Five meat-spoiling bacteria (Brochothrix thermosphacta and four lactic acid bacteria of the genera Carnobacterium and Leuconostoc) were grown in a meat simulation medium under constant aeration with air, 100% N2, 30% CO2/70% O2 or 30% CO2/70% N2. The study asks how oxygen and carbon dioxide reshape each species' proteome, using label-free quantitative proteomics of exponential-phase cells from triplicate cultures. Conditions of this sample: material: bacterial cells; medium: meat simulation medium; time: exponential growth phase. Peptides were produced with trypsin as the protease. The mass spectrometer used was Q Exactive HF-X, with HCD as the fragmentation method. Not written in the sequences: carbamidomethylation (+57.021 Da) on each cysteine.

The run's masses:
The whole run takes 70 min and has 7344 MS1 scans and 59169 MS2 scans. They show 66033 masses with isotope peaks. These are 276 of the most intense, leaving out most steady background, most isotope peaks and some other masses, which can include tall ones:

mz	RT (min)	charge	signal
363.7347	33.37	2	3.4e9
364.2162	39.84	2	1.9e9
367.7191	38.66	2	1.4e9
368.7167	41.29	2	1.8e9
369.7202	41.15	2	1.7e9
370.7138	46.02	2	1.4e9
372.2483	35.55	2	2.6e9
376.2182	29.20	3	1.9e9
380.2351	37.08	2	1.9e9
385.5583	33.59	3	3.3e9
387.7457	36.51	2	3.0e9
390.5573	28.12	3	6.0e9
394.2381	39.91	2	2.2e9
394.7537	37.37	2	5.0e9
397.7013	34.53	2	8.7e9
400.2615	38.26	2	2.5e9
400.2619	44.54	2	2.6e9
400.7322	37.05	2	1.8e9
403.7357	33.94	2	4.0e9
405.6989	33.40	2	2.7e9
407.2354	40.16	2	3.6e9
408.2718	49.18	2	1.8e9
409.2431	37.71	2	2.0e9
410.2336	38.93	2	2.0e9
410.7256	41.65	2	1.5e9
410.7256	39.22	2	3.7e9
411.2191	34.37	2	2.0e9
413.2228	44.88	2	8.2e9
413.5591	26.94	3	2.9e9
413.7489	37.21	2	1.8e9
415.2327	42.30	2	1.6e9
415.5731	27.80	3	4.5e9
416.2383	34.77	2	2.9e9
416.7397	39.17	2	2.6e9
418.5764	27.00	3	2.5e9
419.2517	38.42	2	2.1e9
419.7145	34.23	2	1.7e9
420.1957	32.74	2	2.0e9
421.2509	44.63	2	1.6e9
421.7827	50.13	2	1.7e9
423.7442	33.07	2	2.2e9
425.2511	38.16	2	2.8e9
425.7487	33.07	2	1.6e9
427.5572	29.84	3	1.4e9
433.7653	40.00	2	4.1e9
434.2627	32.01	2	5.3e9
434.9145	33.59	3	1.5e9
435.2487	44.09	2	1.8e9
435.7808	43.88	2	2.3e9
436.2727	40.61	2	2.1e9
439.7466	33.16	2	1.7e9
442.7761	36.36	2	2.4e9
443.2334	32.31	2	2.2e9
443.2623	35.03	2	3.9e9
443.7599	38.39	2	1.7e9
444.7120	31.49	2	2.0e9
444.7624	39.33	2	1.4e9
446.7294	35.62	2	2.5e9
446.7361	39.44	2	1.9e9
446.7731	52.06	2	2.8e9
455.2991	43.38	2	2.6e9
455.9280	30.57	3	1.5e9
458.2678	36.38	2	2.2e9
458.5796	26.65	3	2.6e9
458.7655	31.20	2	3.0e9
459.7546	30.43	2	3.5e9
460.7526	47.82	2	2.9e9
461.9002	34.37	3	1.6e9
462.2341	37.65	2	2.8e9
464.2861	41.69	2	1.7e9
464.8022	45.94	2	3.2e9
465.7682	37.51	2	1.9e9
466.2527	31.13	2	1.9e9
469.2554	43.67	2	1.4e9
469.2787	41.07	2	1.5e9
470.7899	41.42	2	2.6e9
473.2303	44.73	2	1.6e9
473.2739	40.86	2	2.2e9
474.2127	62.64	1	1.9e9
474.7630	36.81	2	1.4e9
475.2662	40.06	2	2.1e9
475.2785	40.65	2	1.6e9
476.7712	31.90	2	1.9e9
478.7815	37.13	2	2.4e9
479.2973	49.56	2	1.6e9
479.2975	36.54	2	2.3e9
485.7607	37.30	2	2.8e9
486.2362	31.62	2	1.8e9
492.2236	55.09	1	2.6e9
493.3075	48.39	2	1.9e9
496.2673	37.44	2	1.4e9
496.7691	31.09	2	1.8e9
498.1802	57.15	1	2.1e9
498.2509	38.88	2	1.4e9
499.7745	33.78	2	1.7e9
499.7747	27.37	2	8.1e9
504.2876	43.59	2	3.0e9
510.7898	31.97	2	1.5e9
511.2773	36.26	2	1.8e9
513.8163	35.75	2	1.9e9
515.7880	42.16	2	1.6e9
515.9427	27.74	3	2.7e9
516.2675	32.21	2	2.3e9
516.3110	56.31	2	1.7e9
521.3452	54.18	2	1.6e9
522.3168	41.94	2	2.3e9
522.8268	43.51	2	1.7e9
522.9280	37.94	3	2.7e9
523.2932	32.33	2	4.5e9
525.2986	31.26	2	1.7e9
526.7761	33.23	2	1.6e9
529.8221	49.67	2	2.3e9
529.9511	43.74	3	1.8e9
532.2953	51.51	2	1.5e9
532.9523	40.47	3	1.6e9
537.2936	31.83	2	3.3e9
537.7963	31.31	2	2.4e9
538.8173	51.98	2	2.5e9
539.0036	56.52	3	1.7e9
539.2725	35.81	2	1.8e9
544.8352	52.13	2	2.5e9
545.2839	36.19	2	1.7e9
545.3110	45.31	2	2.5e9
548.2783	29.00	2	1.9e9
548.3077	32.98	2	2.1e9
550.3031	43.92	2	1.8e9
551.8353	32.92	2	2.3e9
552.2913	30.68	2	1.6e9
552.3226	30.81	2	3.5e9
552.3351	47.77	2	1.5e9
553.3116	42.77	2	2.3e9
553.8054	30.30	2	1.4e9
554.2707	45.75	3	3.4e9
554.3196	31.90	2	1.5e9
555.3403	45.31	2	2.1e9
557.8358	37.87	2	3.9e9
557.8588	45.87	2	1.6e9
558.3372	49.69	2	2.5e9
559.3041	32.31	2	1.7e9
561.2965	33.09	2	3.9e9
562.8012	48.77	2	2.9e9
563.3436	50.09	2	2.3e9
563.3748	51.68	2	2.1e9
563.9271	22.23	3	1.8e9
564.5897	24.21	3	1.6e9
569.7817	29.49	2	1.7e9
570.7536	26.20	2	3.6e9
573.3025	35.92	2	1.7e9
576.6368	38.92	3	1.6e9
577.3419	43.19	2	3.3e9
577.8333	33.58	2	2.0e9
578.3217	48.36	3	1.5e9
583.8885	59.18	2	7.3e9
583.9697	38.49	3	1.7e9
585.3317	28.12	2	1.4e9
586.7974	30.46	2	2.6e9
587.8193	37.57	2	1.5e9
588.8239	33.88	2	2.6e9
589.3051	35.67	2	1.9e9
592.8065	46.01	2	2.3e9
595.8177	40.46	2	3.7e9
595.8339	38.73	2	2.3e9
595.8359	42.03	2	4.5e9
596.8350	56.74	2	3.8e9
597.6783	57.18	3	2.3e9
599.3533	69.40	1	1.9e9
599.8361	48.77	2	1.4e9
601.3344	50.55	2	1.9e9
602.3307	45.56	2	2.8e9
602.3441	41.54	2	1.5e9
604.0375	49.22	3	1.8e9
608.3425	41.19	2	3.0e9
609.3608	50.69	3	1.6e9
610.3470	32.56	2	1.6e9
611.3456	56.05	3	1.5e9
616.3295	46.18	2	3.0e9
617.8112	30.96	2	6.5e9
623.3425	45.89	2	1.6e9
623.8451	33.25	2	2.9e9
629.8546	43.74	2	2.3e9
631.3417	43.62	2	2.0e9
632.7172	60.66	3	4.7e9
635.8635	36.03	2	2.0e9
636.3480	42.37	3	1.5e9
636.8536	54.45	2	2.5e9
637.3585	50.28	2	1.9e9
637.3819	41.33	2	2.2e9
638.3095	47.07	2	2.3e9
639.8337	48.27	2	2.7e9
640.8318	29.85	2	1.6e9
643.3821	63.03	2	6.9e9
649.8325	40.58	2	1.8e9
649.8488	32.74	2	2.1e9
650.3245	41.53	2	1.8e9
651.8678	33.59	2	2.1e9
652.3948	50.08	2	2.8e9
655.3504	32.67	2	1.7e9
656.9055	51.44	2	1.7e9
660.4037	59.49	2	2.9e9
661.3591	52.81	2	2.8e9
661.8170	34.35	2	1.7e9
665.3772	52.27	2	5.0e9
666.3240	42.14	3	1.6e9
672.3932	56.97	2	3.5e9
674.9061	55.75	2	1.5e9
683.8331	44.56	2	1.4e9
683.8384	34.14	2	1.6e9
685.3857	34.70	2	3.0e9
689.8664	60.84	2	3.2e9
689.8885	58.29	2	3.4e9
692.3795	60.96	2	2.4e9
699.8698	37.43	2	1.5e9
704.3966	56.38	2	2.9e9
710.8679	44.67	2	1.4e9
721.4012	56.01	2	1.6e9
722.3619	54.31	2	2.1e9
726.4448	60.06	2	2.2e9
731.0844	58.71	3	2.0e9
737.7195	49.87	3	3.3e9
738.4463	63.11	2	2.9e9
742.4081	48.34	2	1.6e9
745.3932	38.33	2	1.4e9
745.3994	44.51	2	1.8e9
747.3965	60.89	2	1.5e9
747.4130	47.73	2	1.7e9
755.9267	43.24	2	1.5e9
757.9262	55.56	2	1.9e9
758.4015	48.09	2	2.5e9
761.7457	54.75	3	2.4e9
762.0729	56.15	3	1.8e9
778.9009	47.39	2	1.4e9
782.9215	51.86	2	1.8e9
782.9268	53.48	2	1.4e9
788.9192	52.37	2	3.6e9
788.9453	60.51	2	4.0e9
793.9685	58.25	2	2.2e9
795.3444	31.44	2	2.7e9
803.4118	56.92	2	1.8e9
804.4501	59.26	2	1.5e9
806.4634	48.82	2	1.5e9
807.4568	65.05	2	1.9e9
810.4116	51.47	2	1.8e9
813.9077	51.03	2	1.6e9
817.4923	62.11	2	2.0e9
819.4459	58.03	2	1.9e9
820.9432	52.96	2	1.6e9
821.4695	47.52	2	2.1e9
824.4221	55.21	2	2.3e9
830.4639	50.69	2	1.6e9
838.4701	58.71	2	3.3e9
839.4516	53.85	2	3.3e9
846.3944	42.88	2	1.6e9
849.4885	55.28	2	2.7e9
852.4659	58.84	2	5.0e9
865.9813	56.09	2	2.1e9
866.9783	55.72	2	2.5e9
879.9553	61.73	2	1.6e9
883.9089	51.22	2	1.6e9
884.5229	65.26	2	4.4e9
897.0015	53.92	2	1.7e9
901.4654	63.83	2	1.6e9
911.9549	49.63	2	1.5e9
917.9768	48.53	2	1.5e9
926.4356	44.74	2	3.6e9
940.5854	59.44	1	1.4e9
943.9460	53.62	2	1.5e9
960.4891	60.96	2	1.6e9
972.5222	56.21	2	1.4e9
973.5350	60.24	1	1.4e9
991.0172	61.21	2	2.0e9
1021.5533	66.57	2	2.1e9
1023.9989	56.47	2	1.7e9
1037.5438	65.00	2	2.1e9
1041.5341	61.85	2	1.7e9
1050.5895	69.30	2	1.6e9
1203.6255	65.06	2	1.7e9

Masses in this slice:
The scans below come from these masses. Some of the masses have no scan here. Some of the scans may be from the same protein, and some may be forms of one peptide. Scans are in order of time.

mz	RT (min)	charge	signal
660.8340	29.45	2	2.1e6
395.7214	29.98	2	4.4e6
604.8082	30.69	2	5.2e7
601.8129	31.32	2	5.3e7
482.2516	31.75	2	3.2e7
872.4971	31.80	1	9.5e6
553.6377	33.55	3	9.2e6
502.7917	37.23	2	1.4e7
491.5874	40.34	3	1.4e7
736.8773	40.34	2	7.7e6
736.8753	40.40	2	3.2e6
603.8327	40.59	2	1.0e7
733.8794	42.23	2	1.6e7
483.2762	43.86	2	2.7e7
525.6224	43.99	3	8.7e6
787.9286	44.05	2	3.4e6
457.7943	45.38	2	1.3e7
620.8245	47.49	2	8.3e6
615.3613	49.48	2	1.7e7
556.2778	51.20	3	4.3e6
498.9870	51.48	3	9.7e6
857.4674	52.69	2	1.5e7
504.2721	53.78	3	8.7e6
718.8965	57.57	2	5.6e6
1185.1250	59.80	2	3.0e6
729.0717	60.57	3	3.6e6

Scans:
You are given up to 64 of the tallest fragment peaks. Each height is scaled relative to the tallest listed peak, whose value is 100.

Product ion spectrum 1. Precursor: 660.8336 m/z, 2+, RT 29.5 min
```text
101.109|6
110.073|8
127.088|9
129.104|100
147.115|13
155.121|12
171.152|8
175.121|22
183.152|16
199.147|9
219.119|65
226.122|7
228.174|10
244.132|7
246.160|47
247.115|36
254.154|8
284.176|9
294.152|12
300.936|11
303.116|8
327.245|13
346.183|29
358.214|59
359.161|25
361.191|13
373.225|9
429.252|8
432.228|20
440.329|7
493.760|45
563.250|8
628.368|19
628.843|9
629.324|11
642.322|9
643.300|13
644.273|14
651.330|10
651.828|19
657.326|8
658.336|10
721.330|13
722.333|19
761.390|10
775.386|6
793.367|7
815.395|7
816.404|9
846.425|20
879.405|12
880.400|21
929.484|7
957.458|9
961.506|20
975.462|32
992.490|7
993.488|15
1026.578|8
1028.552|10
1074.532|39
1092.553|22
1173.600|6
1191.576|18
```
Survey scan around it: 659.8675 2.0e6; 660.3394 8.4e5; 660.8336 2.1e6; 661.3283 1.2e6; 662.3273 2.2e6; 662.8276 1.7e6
Matched peaks: 101.109 [immonium K] | 110.073 [immonium H] | 129.104 [y1-H2O] | 147.115 [y1] | 219.119 [a2] | 247.115 [b2] | 284.176 [y2] | 346.183 [b3] | 629.324 [y5-H2O] | 651.828 [parent-H2O^2] | 775.386 [y6] | 846.425 [y7] | 957.458 [y8-H2O] | 975.462 [y8] | 1074.532 [y9] | 1173.600 [y10]
Assignment: M[+15.9949]VVEAQESFHK
ID confidence: 90%
From: Glutamyl-tRNA reductase (hemA, A0A1D2KTM0)

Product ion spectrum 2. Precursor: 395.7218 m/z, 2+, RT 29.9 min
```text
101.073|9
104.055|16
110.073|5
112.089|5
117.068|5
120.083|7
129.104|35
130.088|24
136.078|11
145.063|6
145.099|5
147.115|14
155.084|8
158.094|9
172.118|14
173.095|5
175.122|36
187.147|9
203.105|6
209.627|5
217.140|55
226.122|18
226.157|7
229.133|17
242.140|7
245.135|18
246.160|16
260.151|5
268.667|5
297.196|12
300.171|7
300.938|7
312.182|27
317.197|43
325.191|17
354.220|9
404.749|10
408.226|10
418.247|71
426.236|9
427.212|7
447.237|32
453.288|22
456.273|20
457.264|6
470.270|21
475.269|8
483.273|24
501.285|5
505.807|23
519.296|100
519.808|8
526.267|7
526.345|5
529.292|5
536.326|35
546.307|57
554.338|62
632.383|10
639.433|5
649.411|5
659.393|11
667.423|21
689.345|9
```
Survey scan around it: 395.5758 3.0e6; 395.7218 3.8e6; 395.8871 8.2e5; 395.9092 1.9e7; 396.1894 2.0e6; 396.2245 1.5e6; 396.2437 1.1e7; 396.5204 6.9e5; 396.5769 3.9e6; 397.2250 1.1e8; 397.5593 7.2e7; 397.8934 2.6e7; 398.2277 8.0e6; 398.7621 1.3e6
Matched peaks: 104.055 [immonium M] | 112.089 [immonium R-NH3] | 158.094 [y1-NH3] | 175.122 [y1] | 217.140 [a2] | 245.135 [b2] | 447.237 [y4] | 546.307 [y5] | 659.393 [y6]
Assignment: MLVSANR
ID confidence: 95%
From: Uncharacterized protein (CNY62_01320, A0A1D2LTS1)
Probable second peptide in the scan: KPGAVTITTAAR, 3+, precursor 395.91. Ions: 226.157 [b2] | 246.160 [y2] | 317.197 [y3] | 354.220 [b4] | 418.247 [y4] | 453.288 [b5] | 519.296 [y5] | 554.338 [b6] | 632.383 [y6] | 667.423 [b7]

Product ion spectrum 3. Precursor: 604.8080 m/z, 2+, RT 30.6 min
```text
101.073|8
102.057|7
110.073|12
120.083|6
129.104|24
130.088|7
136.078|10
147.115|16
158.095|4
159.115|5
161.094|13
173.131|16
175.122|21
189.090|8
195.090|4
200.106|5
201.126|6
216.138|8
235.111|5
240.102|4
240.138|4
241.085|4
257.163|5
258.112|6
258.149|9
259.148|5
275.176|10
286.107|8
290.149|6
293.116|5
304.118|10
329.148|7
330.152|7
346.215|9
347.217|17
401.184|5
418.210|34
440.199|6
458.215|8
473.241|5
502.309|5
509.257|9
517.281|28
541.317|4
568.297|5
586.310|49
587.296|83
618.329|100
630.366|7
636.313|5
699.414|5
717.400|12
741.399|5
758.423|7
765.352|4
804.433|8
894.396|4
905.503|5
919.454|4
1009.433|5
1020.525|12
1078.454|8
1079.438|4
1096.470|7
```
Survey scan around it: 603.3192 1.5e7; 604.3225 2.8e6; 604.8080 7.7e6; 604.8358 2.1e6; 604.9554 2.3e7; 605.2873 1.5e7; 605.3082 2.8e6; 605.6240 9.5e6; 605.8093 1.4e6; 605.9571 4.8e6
Matched peaks: 101.073 [immonium Q] | 120.083 [immonium F] | 129.104 [y1-H2O] | 130.088 [y1-NH3] | 147.115 [y1] | 161.094 [a2] | 189.090 [b2] | 257.163 [y2-H2O] | 258.149 [y2-NH3] | 275.176 [y2] | 286.107 [b3-H2O] | 304.118 [b3] | 502.309 [y4] | 630.366 [y5] | 741.399 [y6-NH3] | 758.423 [y6] | 905.503 [y7] | 1020.525 [y8]
Assignment: TSDFQQNIQK
ID confidence: 99%
From: Peptidase M20 (CNY62_03945, A0A1D2LUS9)
Probable second peptide in the scan: SKEQYEEDSVTVQDR, 3+, precursor 604.96. Ions: 175.122 [y1] | 216.138 [b2] | 290.149 [y2] | 418.210 [y3] | 473.241 [b4] | 517.281 [y4] | 618.329 [y5] | 717.400 [y6] | 765.352 [b6] | 804.433 [y7] | 894.396 [b7]

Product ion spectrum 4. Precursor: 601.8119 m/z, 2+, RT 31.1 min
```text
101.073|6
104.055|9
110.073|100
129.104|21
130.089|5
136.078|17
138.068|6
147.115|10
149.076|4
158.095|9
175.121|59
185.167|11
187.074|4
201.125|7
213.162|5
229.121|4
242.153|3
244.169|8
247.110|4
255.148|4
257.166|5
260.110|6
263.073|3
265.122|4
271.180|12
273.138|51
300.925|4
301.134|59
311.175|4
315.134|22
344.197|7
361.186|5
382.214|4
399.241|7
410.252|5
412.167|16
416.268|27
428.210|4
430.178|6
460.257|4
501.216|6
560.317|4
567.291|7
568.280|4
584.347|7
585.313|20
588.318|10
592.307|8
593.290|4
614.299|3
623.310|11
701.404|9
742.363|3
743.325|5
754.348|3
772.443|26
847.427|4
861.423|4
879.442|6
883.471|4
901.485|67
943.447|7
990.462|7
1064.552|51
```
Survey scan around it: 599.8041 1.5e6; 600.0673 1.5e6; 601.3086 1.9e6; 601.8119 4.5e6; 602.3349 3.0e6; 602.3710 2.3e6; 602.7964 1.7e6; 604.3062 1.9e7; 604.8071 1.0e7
Matched peaks: 101.073 [immonium Q] | 110.073 [immonium H] | 136.078 [immonium Y] | 158.095 [y1-NH3] | 175.121 [y1] | 187.074 [internal GE] | 242.153 [internal IQ] | 273.138 [a2] | 301.134 [b2] | 361.186 [y3] | 412.167 [b3-H2O] | 430.178 [b3] | 460.257 [y4] | 501.216 [b4] | 588.318 [y5] | 592.307 [parent-H2O^2] | 614.299 [b5] | 701.404 [y6] | 742.363 [b6] | 772.443 [y7] | 883.471 [y8-H2O] | 901.485 [y8] | 1064.552 [y9]
Assignment: HYEAIQVGER via the M+1 peak
ID confidence: 99%
From: Uncharacterized protein (CNY62_01320, A0A1D2LTS1)

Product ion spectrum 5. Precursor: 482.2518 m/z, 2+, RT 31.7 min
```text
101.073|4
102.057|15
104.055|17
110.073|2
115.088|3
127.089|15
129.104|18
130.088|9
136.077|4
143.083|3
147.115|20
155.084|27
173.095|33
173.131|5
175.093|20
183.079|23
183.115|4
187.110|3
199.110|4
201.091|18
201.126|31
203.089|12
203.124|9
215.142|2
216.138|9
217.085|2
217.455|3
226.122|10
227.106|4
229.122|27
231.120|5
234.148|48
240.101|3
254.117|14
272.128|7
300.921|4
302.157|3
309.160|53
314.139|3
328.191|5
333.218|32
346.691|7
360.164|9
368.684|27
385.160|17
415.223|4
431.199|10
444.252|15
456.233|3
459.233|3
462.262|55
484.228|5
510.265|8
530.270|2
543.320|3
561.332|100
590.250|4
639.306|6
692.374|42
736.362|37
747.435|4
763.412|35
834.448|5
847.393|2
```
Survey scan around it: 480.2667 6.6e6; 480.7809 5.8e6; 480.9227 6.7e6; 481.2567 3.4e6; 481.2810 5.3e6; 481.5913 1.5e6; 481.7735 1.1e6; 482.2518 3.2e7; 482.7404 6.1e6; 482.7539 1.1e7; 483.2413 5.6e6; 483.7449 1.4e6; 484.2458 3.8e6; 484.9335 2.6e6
Matched peaks: 102.057 [a1] | 104.055 [immonium M] | 115.088 [internal AA-CO] | 129.104 [y1-H2O] | 130.088 [y1-NH3] | 143.083 [internal AA] | 147.115 [y1] | 173.095 [a2] | 175.093 [internal AM-CO] | 183.079 [b2-H2O] | 187.110 [internal VS] | 201.091 [b2] | 201.126 [internal VE-CO] | 203.089 [internal AM] | 203.124 [internal MV-CO] | 216.138 [y2-H2O] | 229.122 [internal VE] | 231.120 [internal MV] | 234.148 [y2] | 254.117 [b3-H2O] | 272.128 [b3] | 302.157 [internal AMV] | 328.191 [internal VEV] | 333.218 [y3] | 346.691 [y6^2] | 360.164 [internal MVE] | 385.160 [b4-H2O] | 415.223 [internal VEVS] | 431.199 [internal AMVE] | 444.252 [y4-H2O] | 459.233 [internal MVEV] | 462.262 [y4] | 484.228 [b5-H2O] | 543.320 [y5-H2O] | 561.332 [y5] | 692.374 [y6] | 763.412 [y7] | 834.448 [y8]
Assignment: EAAMVEVSK
ID confidence: 99%
From: Glutamyl-tRNA reductase (hemA, A0A1D2KTM0)

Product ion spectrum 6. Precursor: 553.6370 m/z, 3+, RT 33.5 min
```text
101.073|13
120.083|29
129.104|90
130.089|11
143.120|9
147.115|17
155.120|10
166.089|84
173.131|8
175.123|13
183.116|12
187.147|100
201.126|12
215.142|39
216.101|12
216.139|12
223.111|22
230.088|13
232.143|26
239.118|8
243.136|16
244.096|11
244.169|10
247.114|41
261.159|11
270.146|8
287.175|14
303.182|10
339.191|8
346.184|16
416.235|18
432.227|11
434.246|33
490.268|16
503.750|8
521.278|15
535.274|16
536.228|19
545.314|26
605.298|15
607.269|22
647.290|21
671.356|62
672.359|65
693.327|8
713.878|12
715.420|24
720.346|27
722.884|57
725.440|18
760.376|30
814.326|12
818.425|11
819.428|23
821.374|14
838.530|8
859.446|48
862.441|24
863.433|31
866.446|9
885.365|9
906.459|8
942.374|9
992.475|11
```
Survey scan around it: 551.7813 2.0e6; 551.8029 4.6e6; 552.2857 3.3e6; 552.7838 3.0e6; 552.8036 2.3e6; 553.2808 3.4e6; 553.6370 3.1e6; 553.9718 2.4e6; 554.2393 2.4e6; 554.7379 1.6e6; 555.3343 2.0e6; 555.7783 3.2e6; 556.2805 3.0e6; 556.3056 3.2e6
Matched peaks: 129.104 [y1-H2O] | 130.089 [y1-NH3] | 147.115 [y1] | 187.147 [a2] | 215.142 [b2] | 244.096 [internal DGA] | 261.159 [y2] | 490.268 [y5] | 605.298 [y6] | 713.878 [y14-H2O^2] | 722.884 [y14^2] | 725.440 [b7] | 821.374 [y8] | 838.530 [b8]
Assignment: TIVRPGTLTDDGATNK
ID confidence: 90%
From: NAD(P)-dependent oxidoreductase (BTBSAS_160032, A0A1D2K1K0)

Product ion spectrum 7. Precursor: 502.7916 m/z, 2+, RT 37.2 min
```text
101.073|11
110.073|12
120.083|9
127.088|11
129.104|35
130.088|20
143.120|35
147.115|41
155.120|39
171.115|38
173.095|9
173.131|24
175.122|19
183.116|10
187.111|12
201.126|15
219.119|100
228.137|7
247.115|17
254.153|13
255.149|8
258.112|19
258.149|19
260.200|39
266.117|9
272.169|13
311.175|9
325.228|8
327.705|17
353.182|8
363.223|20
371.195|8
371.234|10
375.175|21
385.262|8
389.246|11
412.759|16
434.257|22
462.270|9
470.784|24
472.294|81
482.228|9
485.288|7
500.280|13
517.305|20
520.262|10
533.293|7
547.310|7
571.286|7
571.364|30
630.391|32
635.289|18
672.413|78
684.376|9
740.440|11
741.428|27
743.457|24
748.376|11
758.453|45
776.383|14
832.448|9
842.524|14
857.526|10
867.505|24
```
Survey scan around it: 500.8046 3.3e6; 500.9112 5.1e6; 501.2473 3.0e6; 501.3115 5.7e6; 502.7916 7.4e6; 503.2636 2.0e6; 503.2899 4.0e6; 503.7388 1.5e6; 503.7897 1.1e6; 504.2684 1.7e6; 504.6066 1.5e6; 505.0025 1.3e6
Matched peaks: 101.073 [immonium Q] | 129.104 [y1-H2O] | 130.088 [y1-NH3] | 147.115 [y1] | 183.116 [b2-CH4SO] | 219.119 [a2] | 228.137 [internal VAG] | 247.115 [b2] | 254.153 [b3-CH4SO] | 311.175 [b4-CH4SO] | 375.175 [b4] | 470.784 [parent-CH4SO^2] | 500.280 [y4-NH3] | 517.305 [y4] | 630.391 [y5] | 741.428 [y7-NH3] | 758.453 [y7] | 857.526 [y8]
Assignment: M[+15.9949]VAGLNQKK
ID confidence: 60%
Next best: anything else [40%]
From: ATP-dependent RecD2 DNA helicase (recD2, A0AAW9KAV6, Carnobacterium maltaromaticum), if the peptide is right

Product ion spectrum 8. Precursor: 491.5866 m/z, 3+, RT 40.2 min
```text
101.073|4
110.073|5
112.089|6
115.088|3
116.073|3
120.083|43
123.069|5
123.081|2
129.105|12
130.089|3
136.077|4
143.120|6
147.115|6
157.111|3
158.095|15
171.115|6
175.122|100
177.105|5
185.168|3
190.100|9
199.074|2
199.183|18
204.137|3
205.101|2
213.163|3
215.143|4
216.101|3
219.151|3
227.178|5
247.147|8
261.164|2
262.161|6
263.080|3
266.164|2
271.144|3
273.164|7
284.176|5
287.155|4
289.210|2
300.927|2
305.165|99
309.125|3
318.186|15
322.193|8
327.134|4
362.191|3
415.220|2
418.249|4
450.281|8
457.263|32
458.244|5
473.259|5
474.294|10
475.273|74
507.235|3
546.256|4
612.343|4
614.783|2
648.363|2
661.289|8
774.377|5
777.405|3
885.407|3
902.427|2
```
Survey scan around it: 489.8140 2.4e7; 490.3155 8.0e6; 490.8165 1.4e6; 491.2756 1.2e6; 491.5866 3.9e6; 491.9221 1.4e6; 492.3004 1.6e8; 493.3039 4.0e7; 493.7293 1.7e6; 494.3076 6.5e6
Matched peaks: 101.073 [immonium Q] | 110.073 [immonium H] | 129.105 [y1-H2O] | 130.089 [y1-NH3] | 147.115 [y1] | 199.183 [a2] | 227.178 [b2] | 266.164 [y2-H2O] | 284.176 [y2] | 415.220 [y3] | 507.235 [y8-NH3^2] | 546.256 [y4] | 614.783 [y10-H2O^2] | 661.289 [y5] | 774.377 [y6] | 885.407 [y7-NH3] | 902.427 [y7]
Assignment: LIESQQLDMMHK
ID confidence: 90%
From: Glutamyl-tRNA reductase (hemA, A0A1D2KTM0)

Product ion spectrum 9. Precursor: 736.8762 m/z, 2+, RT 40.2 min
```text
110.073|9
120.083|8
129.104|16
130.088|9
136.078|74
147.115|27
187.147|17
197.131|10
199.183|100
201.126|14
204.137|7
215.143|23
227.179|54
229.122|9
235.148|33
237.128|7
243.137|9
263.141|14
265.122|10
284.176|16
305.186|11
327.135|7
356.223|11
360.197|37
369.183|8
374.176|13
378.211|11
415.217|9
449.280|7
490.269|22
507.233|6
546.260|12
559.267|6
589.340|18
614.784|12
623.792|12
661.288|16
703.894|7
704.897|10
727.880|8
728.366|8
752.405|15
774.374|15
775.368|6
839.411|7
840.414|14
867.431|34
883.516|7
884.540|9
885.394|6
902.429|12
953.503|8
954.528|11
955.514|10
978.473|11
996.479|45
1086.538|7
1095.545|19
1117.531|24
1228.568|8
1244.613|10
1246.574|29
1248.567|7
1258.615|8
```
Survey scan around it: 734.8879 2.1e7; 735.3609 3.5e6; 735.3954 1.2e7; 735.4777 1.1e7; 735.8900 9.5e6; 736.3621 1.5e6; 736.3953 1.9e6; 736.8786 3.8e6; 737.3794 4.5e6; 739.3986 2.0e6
The same neutral mass as scan 8, in a different charge state and at about the same time. Recurring here: that scan's b2, y1, y2, y3, y4, y5, y6 and y7.
Matched peaks: 110.073 [immonium H] | 129.104 [y1-H2O] | 130.088 [y1-NH3] | 147.115 [y1] | 199.183 [a2] | 227.179 [b2] | 284.176 [y2] | 356.223 [b3] | 415.217 [y3] | 507.233 [y8-NH3^2] | 546.260 [y4] | 559.267 [y9^2] | 614.784 [y10-H2O^2] | 623.792 [y10^2] | 661.288 [y5] | 728.366 [parent-NH3^2] | 774.374 [y6] | 902.429 [y7] | 1117.531 [y9] | 1228.568 [y10-H2O] | 1246.574 [y10]
Assignment: LIESQQLDMMHK
ID confidence: 99%
From: Glutamyl-tRNA reductase (hemA, A0A1D2KTM0)

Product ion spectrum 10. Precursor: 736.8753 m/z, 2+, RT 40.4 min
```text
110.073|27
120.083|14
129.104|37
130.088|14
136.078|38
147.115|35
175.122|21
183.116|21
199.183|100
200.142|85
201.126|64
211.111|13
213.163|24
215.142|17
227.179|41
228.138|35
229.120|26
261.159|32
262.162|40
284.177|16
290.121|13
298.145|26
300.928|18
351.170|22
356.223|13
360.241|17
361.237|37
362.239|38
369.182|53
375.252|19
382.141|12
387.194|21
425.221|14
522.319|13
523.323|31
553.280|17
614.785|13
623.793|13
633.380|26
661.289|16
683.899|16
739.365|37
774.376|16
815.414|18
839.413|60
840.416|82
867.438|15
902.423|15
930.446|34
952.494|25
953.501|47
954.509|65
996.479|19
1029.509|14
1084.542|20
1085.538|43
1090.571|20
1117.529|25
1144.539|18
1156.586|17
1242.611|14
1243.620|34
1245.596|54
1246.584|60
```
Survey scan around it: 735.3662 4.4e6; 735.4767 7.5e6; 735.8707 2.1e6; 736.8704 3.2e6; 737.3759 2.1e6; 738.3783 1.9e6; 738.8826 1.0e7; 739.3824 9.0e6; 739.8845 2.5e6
Same precursor as scan 9 and at about the same time. Recurring here: that scan's b3, y1, y2, y5, y6, y9, y10 and y10^2.
Matched peaks: 110.073 [immonium H] | 129.104 [y1-H2O] | 130.088 [y1-NH3] | 147.115 [y1] | 199.183 [a2] | 227.179 [b2] | 284.177 [y2] | 356.223 [b3] | 614.785 [y10-H2O^2] | 623.793 [y10^2] | 661.289 [y5] | 774.376 [y6] | 1117.529 [y9] | 1246.584 [y10]
Assignment: LIESQQLDMMHK
ID confidence: 99%
From: Glutamyl-tRNA reductase (hemA, A0A1D2KTM0)
Probable second peptide in the scan: EVSAMITGQGAYSR, 2+, precursor 735.36. Ions: 175.122 [y1] | 229.120 [b2] | 387.194 [b4] | 425.221 [y3] | 553.280 [y5] | 839.413 [y8] | 952.494 [y9]

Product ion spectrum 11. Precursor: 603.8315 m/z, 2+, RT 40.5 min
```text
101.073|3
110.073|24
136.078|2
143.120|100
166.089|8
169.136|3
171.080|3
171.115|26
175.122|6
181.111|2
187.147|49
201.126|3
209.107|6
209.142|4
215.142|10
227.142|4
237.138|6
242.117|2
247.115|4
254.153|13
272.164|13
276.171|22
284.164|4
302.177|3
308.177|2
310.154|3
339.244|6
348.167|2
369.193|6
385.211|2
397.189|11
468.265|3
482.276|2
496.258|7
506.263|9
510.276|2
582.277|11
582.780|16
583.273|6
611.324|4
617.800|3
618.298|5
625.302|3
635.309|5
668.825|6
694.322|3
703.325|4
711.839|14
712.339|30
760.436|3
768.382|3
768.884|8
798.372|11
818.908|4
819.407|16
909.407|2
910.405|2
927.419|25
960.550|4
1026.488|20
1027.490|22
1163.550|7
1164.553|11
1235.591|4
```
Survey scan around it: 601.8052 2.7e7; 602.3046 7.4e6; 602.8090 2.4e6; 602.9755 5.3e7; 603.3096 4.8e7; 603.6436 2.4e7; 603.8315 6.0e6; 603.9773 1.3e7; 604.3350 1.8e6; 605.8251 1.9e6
Matched peaks: none
Assignment: no confident match

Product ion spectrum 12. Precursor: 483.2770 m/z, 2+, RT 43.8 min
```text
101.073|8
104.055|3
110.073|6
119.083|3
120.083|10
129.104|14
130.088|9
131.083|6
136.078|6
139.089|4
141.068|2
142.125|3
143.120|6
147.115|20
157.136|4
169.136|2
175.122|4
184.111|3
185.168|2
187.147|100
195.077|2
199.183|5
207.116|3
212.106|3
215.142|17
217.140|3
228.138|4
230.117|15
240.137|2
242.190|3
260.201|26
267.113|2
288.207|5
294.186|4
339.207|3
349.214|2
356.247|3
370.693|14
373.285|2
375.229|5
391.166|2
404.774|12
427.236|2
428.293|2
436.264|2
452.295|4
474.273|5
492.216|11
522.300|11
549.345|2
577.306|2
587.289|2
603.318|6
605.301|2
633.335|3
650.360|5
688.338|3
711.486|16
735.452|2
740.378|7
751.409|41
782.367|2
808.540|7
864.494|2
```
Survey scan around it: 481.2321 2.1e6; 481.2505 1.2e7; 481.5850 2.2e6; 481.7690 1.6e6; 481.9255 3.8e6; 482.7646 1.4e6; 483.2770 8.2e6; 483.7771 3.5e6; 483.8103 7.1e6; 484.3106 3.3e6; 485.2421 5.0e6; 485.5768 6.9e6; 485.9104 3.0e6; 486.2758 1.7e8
Matched peaks: 101.073 [immonium Q] | 120.083 [immonium F] | 129.104 [y1-H2O] | 130.088 [y1-NH3] | 147.115 [y1] | 187.147 [a2] | 212.106 [internal TQ-H2O] | 215.142 [b2] | 230.117 [internal TQ] | 242.190 [y2-H2O] | 260.201 [y2] | 375.229 [y3] | 391.166 [internal QFD] | 474.273 [parent-H2O^2] | 492.216 [internal TQFD] | 522.300 [y4] | 633.335 [y5-NH3] | 650.360 [y5] | 688.338 [b6-H2O] | 751.409 [y6] | 864.494 [y7]
Assignment: TLTQFDIK
ID confidence: 99%
From: Peptidase M20 (CNY62_03945, A0A1D2LUS9)

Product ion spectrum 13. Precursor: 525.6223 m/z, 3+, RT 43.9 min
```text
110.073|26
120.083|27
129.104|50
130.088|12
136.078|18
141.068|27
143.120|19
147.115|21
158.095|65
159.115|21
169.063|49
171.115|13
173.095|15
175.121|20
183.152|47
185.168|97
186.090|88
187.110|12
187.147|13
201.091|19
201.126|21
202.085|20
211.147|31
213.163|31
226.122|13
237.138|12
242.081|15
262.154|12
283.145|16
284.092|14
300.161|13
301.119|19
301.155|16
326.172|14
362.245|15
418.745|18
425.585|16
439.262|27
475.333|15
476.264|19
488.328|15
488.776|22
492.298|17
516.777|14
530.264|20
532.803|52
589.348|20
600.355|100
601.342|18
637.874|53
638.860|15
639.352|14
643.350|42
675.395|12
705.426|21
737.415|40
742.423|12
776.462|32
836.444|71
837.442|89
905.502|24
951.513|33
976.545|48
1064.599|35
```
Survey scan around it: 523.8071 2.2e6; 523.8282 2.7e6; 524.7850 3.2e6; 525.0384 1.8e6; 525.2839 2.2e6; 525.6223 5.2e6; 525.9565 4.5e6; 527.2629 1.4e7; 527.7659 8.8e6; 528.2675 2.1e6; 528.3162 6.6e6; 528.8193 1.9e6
Matched peaks: 110.073 [immonium H] | 158.095 [a2] | 169.063 [b2-NH3] | 175.121 [y1] | 186.090 [b2] | 262.154 [y2] | 284.092 [b3-NH3] | 301.119 [b3] | 418.745 [y7^2] | 425.585 [y11^3] | 439.262 [internal DPIL] | 476.264 [y8^2] | 532.803 [y9^2] | 589.348 [y10^2] | 600.355 [y5] | 637.874 [y11^2] | 675.395 [internal PILDVH] | 737.415 [y6] | 951.513 [y8] | 1064.599 [y9]
Assignment: NADPILDVHPQISR
ID confidence: 99%
From: Glutamyl-tRNA reductase (hemA, A0A1D2KTM0)

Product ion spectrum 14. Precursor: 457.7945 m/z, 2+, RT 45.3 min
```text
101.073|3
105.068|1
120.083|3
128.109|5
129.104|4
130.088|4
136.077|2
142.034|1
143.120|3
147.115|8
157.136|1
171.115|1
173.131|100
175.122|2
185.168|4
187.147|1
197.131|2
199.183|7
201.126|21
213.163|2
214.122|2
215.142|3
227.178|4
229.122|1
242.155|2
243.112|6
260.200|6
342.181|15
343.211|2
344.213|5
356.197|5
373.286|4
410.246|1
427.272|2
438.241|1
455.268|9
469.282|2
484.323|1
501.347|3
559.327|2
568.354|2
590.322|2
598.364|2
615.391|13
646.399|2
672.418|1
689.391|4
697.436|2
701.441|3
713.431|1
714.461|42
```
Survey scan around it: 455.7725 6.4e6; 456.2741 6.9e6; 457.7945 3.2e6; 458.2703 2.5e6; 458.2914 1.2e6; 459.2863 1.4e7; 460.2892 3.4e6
Matched peaks: 101.073 [immonium Q] | 129.104 [y1-H2O] | 130.088 [y1-NH3] | 147.115 [y1] | 173.131 [a2] | 185.168 [internal IV-CO] | 199.183 [internal II-CO] | 201.126 [b2] | 213.163 [internal IV] | 214.122 [internal VN] | 227.178 [internal II] | 242.155 [internal QI] | 243.112 [internal NQ] | 260.200 [y2] | 342.181 [internal VNQ] | 356.197 [internal NQI] | 373.286 [y3] | 455.268 [internal IVNQ] | 469.282 [internal NQII] | 484.323 [y4-NH3] | 501.347 [y4] | 598.364 [y5-NH3] | 615.391 [y5] | 697.436 [y6-NH3] | 714.461 [y6]
Assignment: SIVNQIIK
ID confidence: 99%
From: Glutamyl-tRNA reductase (hemA, A0A1D2KTM0)

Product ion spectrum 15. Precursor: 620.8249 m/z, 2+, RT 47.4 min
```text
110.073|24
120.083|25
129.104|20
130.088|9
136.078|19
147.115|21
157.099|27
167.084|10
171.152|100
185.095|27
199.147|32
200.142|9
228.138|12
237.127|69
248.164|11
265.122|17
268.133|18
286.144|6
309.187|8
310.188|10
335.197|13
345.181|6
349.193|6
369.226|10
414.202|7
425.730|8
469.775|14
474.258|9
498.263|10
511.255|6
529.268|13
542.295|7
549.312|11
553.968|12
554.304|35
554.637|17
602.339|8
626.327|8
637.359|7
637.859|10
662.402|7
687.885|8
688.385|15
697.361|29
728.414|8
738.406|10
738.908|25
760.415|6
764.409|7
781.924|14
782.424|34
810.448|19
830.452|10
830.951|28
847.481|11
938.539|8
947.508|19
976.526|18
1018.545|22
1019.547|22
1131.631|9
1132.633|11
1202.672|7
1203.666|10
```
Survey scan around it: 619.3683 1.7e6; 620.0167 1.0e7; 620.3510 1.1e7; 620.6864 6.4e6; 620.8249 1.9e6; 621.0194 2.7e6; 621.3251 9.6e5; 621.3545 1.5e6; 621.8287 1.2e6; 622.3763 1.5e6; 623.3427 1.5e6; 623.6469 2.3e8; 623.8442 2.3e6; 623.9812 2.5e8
Matched peaks: 129.104 [y1-H2O] | 130.088 [y1-NH3] | 136.078 [immonium Y] | 147.115 [y1] | 237.127 [a2] | 265.122 [b2] | 349.193 [y3] | 549.312 [y5] | 662.402 [y6] | 830.452 [y8-NH3] | 847.481 [y8] | 976.526 [y9]
Assignment: TYENAISLAMK
ID confidence: 99%
From: Glutamyl-tRNA reductase (hemA, A0A1D2KTM0)
Probable second peptide in the scan: VVPSTTAAIAHIAQYSTK, 3+, precursor 620.02. Ions: 199.147 [b2] | 248.164 [y2] | 335.197 [y3] | 498.263 [y4] | 626.327 [y5] | 697.361 [y6] | 810.448 [y7] | 947.508 [y8] | 1018.545 [y9] | 1131.631 [y10] | 1202.672 [y11]

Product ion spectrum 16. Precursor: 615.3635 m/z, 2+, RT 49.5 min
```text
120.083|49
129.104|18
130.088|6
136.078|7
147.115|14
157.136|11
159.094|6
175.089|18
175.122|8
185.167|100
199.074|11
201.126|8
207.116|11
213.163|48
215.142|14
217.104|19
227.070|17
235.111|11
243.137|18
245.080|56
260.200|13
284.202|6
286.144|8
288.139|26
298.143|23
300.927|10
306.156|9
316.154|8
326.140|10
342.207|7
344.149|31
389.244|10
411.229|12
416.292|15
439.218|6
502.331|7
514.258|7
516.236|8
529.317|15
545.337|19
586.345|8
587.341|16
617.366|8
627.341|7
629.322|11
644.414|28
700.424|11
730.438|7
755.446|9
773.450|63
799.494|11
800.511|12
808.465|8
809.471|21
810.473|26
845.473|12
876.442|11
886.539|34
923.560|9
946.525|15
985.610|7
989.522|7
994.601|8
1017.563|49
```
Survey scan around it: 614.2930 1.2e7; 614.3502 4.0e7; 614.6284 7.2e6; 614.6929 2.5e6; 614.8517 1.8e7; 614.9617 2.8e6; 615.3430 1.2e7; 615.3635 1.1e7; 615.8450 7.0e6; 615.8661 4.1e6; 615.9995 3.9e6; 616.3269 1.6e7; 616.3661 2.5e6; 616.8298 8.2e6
Matched peaks: 129.104 [y1-H2O] | 130.088 [y1-NH3] | 147.115 [y1] | 185.167 [a2] | 213.163 [b2] | 284.202 [b3] | 342.207 [internal IDI] | 344.149 [internal DID] | 389.244 [y3] | 502.331 [y4] | 617.366 [y5] | 730.438 [y6] | 845.473 [y7] | 946.525 [y8] | 1017.563 [y9]
Assignment: IVATDIDIIEK
ID confidence: 98%
From: Uncharacterized protein (CNY62_01320, A0A1D2LTS1)

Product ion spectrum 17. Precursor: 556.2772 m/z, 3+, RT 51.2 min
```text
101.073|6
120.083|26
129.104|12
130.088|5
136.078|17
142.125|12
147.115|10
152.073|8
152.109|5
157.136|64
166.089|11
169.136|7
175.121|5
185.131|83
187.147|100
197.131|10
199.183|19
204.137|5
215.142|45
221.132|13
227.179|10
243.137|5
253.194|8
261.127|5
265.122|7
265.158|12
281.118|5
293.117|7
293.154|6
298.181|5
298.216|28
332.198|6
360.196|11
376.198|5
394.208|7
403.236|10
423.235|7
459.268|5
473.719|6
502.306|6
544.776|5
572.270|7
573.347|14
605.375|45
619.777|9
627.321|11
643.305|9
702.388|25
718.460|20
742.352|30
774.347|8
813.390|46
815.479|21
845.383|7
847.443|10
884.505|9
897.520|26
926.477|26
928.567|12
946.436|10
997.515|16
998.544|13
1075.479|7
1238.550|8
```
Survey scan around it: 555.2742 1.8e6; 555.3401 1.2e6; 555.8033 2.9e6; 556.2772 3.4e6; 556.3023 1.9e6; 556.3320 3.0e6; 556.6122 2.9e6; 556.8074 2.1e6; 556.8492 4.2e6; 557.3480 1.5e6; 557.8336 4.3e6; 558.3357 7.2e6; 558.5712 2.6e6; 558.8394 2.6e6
Matched peaks: 136.078 [immonium Y] | 175.121 [y1] | 187.147 [a2] | 197.131 [b2-H2O] | 215.142 [b2] | 298.181 [b3-H2O] | 473.719 [y8^2] | 572.270 [y4] | 619.777 [y10^2] | 643.305 [y5] | 774.347 [y6] | 845.383 [y7] | 946.436 [y8] | 1075.479 [y9] | 1238.550 [y10]
Assignment: TLTIYETAMAHMER
ID confidence: 99%
From: Glutamyl-tRNA reductase (hemA, A0A1D2KTM0)

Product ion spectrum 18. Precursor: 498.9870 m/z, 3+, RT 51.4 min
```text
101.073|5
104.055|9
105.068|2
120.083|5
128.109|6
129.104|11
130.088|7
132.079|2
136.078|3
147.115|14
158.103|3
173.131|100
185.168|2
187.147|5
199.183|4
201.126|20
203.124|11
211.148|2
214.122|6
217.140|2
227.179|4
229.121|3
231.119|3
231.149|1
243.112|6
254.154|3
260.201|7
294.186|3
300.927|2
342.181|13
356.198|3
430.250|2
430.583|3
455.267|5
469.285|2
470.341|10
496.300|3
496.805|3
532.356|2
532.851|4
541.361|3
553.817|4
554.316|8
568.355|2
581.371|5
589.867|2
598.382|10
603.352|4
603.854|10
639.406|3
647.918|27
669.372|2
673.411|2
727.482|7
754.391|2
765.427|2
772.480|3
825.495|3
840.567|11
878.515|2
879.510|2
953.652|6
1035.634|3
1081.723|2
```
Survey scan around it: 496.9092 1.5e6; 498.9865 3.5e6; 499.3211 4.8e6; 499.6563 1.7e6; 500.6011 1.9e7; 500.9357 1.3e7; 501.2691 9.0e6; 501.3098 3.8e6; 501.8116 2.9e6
Compared with scan 14, this peptide measures about 580.36 Da heavier. Shared peaks include that scan's b2, y1 and y2. Moved by the same mass: scan 14's y3 to 953.652 (y8 here), y4 to 1081.723 (y9 here).
Matched peaks: 101.073 [immonium Q] | 129.104 [y1-H2O] | 130.088 [y1-NH3] | 147.115 [y1] | 173.131 [a2] | 187.147 [y3^2] | 199.183 [internal II-CO] | 201.126 [b2] | 211.148 [internal PI] | 214.122 [internal VN] | 227.179 [internal II] | 243.112 [internal NQ] | 260.201 [y2] | 342.181 [internal VNQ] | 356.198 [internal NQI] | 455.267 [internal IVNQ] | 469.285 [internal NQII] | 470.341 [y4] | 532.356 [y9-H2O^2] | 532.851 [y9-NH3^2] | 541.361 [y9^2] | 581.371 [y5-H2O] | 589.867 [y10-NH3^2] | 598.382 [y10^2] | 639.406 [y11-NH3^2] | 647.918 [y11^2] | 727.482 [y6] | 840.567 [y7] | 953.652 [y8] | 1081.723 [y9]
Assignment: SIVNQIIKEPIIK
ID confidence: 99%
From: Glutamyl-tRNA reductase (hemA, A0A1D2KTM0)

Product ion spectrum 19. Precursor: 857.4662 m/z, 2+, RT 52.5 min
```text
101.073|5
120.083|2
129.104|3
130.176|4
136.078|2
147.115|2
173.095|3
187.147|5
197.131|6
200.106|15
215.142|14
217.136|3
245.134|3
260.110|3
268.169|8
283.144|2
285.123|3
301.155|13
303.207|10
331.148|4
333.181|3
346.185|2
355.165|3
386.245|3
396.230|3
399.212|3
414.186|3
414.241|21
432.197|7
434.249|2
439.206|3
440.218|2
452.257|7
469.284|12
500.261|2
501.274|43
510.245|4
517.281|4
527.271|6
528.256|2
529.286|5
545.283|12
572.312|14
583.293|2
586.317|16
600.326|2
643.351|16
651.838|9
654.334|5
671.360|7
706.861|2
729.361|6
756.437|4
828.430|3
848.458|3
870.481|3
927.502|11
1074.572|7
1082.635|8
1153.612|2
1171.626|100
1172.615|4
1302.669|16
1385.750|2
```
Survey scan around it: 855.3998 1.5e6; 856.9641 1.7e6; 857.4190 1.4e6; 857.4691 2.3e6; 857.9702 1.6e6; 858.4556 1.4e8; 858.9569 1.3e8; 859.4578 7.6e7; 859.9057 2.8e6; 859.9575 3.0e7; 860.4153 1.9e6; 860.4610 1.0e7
Matched peaks: 101.073 [a1] | 848.458 [parent-H2O^2] | 1082.635 [y10] | 1385.750 [y13]
Assignment: QSISSEPVIVAEEVAR
ID confidence: 60%
Next best: anything else [40%]
From: Peptidase M20 (CNY62_03945, A0A1D2LUS9), if the peptide is right

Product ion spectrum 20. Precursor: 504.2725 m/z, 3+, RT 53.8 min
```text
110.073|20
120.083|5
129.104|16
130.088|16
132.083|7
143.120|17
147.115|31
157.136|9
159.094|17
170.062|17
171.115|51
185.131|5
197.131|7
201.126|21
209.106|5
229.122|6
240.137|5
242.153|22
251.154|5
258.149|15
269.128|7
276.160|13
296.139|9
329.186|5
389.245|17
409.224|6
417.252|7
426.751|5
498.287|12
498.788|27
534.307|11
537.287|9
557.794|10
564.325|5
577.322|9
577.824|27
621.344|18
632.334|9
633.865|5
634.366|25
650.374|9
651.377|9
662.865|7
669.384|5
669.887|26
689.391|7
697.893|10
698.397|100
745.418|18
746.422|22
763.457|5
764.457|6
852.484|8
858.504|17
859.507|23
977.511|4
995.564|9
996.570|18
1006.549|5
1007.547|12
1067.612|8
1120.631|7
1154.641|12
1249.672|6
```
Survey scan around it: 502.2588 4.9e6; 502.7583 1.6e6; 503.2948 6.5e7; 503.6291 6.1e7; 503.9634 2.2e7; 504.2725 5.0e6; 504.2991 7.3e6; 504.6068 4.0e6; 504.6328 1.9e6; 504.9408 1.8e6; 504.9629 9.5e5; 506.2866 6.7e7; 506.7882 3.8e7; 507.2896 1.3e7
Matched peaks: 110.073 [immonium H] | 120.083 [immonium F] | 159.094 [immonium W] | 417.252 [y3] | 557.794 [y9^2] | 564.325 [y4] | 621.344 [y5] | 662.865 [y11^2] | 977.511 [y8]
Assignment: WPLHDQLGFLER
ID confidence: 90%
From: Uncharacterized protein (CNY62_01320, A0A1D2LTS1)

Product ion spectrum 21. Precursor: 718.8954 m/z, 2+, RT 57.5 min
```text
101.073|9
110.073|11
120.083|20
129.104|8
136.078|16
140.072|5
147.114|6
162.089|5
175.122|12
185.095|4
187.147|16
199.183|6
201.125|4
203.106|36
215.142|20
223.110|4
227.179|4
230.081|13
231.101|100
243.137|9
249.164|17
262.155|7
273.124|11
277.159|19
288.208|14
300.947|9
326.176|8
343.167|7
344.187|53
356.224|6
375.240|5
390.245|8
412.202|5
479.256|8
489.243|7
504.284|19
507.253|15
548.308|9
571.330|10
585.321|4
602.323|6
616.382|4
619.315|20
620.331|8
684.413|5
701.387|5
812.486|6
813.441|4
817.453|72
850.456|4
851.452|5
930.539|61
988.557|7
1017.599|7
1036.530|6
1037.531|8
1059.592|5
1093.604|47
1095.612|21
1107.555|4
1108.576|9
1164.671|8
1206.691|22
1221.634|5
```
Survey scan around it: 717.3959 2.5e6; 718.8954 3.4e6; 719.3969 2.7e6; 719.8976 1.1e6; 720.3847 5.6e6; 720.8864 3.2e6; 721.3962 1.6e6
Matched peaks: 136.078 [immonium Y] | 175.122 [y1] | 201.125 [internal IS] | 203.106 [a2] | 215.142 [internal EL-CO] | 231.101 [b2] | 243.137 [internal EL] | 249.164 [internal LY-CO] | 262.155 [y2] | 277.159 [internal LY] | 326.176 [b3-H2O] | 344.187 [b3] | 375.240 [y3] | 390.245 [internal LYL] | 479.256 [a4] | 489.243 [b4-H2O] | 504.284 [y4] | 507.253 [b4] | 602.323 [b5-H2O] | 619.315 [y5] | 817.453 [y7] | 930.539 [y8] | 1093.604 [y9] | 1206.691 [y10]
Assignment: TELYLVVDEISR
ID confidence: 99%
From: Glutamyl-tRNA reductase (hemA, A0A1D2KTM0)
Probable second peptide in the scan: NDLPWQLPADLR, 2+, precursor 719.39. Ions: 230.081 [b2] | 288.208 [y2] | 343.167 [b3] | 571.330 [y5] | 684.413 [y6] | 1095.612 [y9]

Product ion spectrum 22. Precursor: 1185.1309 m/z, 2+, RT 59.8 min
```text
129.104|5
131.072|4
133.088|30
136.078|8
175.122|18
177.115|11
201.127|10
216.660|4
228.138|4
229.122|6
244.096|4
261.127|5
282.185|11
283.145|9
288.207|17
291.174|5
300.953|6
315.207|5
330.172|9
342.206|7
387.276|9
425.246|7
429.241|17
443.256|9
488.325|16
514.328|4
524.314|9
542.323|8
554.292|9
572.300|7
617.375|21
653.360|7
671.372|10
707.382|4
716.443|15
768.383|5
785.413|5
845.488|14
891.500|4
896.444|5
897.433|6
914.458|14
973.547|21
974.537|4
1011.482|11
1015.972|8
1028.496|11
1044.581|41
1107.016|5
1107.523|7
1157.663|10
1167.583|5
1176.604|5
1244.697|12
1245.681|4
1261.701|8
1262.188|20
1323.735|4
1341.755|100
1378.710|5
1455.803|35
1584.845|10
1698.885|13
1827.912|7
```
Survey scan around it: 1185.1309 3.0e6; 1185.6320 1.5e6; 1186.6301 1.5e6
Matched peaks: 175.122 [y1] | 201.127 [b2] | 229.122 [internal VE] | 244.096 [internal EN] | 282.185 [b3-H2O] | 288.207 [y2] | 330.172 [internal TVE] | 342.206 [internal VEL] | 387.276 [y3] | 429.241 [b4] | 443.256 [internal TVEL] | 488.325 [y4] | 514.328 [a5] | 524.314 [b5-H2O] | 542.323 [b5] | 617.375 [y5] | 653.360 [b6-H2O] | 671.372 [b6] | 716.443 [y6] | 768.383 [b7-NH3] | 785.413 [b7] | 845.488 [y7] | 896.444 [b8-H2O] | 897.433 [b8-NH3] | 914.458 [b8] | 973.547 [y8] | 1011.482 [b9-NH3] | 1028.496 [b9] | 1044.581 [y9] | 1157.663 [y10] | 1176.604 [parent-NH3^2] | 1244.697 [y11] | 1323.735 [y12-H2O] | 1341.755 [y12] | 1378.710 [b13-H2O] | 1455.803 [y13] | 1584.845 [y14] | 1698.885 [y15] | 1827.912 [y16]
Assignment: VTVELENENPSLAQEVETVIR
ID confidence: 99%
From: Uncharacterized protein (CNY62_01320, A0A1D2LTS1)

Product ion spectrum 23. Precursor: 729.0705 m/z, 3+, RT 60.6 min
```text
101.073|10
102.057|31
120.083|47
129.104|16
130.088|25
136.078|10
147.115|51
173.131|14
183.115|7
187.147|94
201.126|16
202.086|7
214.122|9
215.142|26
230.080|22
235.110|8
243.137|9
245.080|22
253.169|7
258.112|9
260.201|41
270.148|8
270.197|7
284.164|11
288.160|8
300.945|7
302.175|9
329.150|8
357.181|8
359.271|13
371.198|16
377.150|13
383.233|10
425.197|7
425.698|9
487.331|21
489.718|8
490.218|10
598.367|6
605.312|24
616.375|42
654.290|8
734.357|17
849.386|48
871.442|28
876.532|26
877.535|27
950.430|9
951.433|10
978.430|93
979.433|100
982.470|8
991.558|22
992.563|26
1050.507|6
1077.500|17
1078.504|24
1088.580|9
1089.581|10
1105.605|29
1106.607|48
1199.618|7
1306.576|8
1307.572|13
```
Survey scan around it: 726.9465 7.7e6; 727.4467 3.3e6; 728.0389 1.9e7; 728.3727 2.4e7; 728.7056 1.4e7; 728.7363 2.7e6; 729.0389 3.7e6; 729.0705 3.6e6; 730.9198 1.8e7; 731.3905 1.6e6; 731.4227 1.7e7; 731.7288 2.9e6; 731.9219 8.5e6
Matched peaks: 101.073 [immonium Q] | 102.057 [immonium E] | 120.083 [immonium F] | 129.104 [y1-H2O] | 130.088 [y1-NH3] | 147.115 [y1] | 187.147 [a2] | 215.142 [b2] | 260.201 [y2] | 270.148 [internal SLS-H2O] | 284.164 [b3-H2O] | 288.160 [internal SLS] | 302.175 [b3] | 371.198 [internal LEQ] | 871.442 [y7] | 982.470 [y8-NH3] | 1199.618 [y10]
Assignment: TISLSILEQSIQPHDFDLK via the M+1 peak
ID confidence: 90%
From: Monooxygenase (S-alkyl substrates) (cmoO, A0A2X0SA79)

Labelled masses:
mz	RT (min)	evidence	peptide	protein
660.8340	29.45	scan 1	M[+15.9949]VVEAQESFHK	hemA
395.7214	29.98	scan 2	MLVSANR	Uncharacterized protein (A0A1D2LTS1)
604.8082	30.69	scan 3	TSDFQQNIQK	Peptidase M20 (A0A1D2LUS9)
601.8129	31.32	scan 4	HYEAIQVGER via the M+1 peak	Uncharacterized protein (A0A1D2LTS1)
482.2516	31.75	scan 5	EAAMVEVSK	hemA
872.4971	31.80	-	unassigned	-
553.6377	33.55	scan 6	TIVRPGTLTDDGATNK	NAD(P)-dependent oxidoreductase (A0A1D2K1K0)
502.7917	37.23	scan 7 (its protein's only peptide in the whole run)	M[+15.9949]VAGLNQKK (uncertain)	recD2, if the peptide is right (rests on one peptide)
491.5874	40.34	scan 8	LIESQQLDMMHK	hemA
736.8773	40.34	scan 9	LIESQQLDMMHK	hemA
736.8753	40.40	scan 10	LIESQQLDMMHK	hemA
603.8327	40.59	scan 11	unassigned	-
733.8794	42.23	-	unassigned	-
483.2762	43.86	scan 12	TLTQFDIK	Peptidase M20 (A0A1D2LUS9)
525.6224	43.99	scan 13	NADPILDVHPQISR	hemA
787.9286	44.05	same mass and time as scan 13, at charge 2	NADPILDVHPQISR	hemA
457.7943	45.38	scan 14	SIVNQIIK	hemA
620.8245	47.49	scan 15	TYENAISLAMK	hemA
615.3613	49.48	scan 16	IVATDIDIIEK	Uncharacterized protein (A0A1D2LTS1)
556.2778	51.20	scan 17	TLTIYETAMAHMER	hemA
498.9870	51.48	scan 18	SIVNQIIKEPIIK	hemA
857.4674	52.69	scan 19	QSISSEPVIVAEEVAR (uncertain)	Peptidase M20 (A0A1D2LUS9), if the peptide is right
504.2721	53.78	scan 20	WPLHDQLGFLER	Uncharacterized protein (A0A1D2LTS1)
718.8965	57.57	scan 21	TELYLVVDEISR	hemA
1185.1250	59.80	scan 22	VTVELENENPSLAQEVETVIR	Uncharacterized protein (A0A1D2LTS1)
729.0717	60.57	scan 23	TISLSILEQSIQPHDFDLK via the M+1 peak	cmoO

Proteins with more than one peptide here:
- Scans 1, 5, 8, 9, 10, 13, 14, 15, 17, 18 and 21: 9 peptides of Glutamyl-tRNA reductase (hemA, A0A1D2KTM0). These scans cover residues 53-64, 172-183, 217-227, 281-294, 312-331, 349-362 and 381-393 of its 430 residues.
- Scans 2, 4, 16, 20 and 22: 5 peptides of Uncharacterized protein (CNY62_01320, A0A1D2LTS1). These scans cover residues 12-18, 40-49, 53-63, 120-131 and 206-226 of its 286 residues.
- Scans 3 and 12: 2 peptides of Peptidase M20 (CNY62_03945, A0A1D2LUS9). These scans cover residues 7-16 and 142-149 of its 422 residues. Scan 19 may belong here too.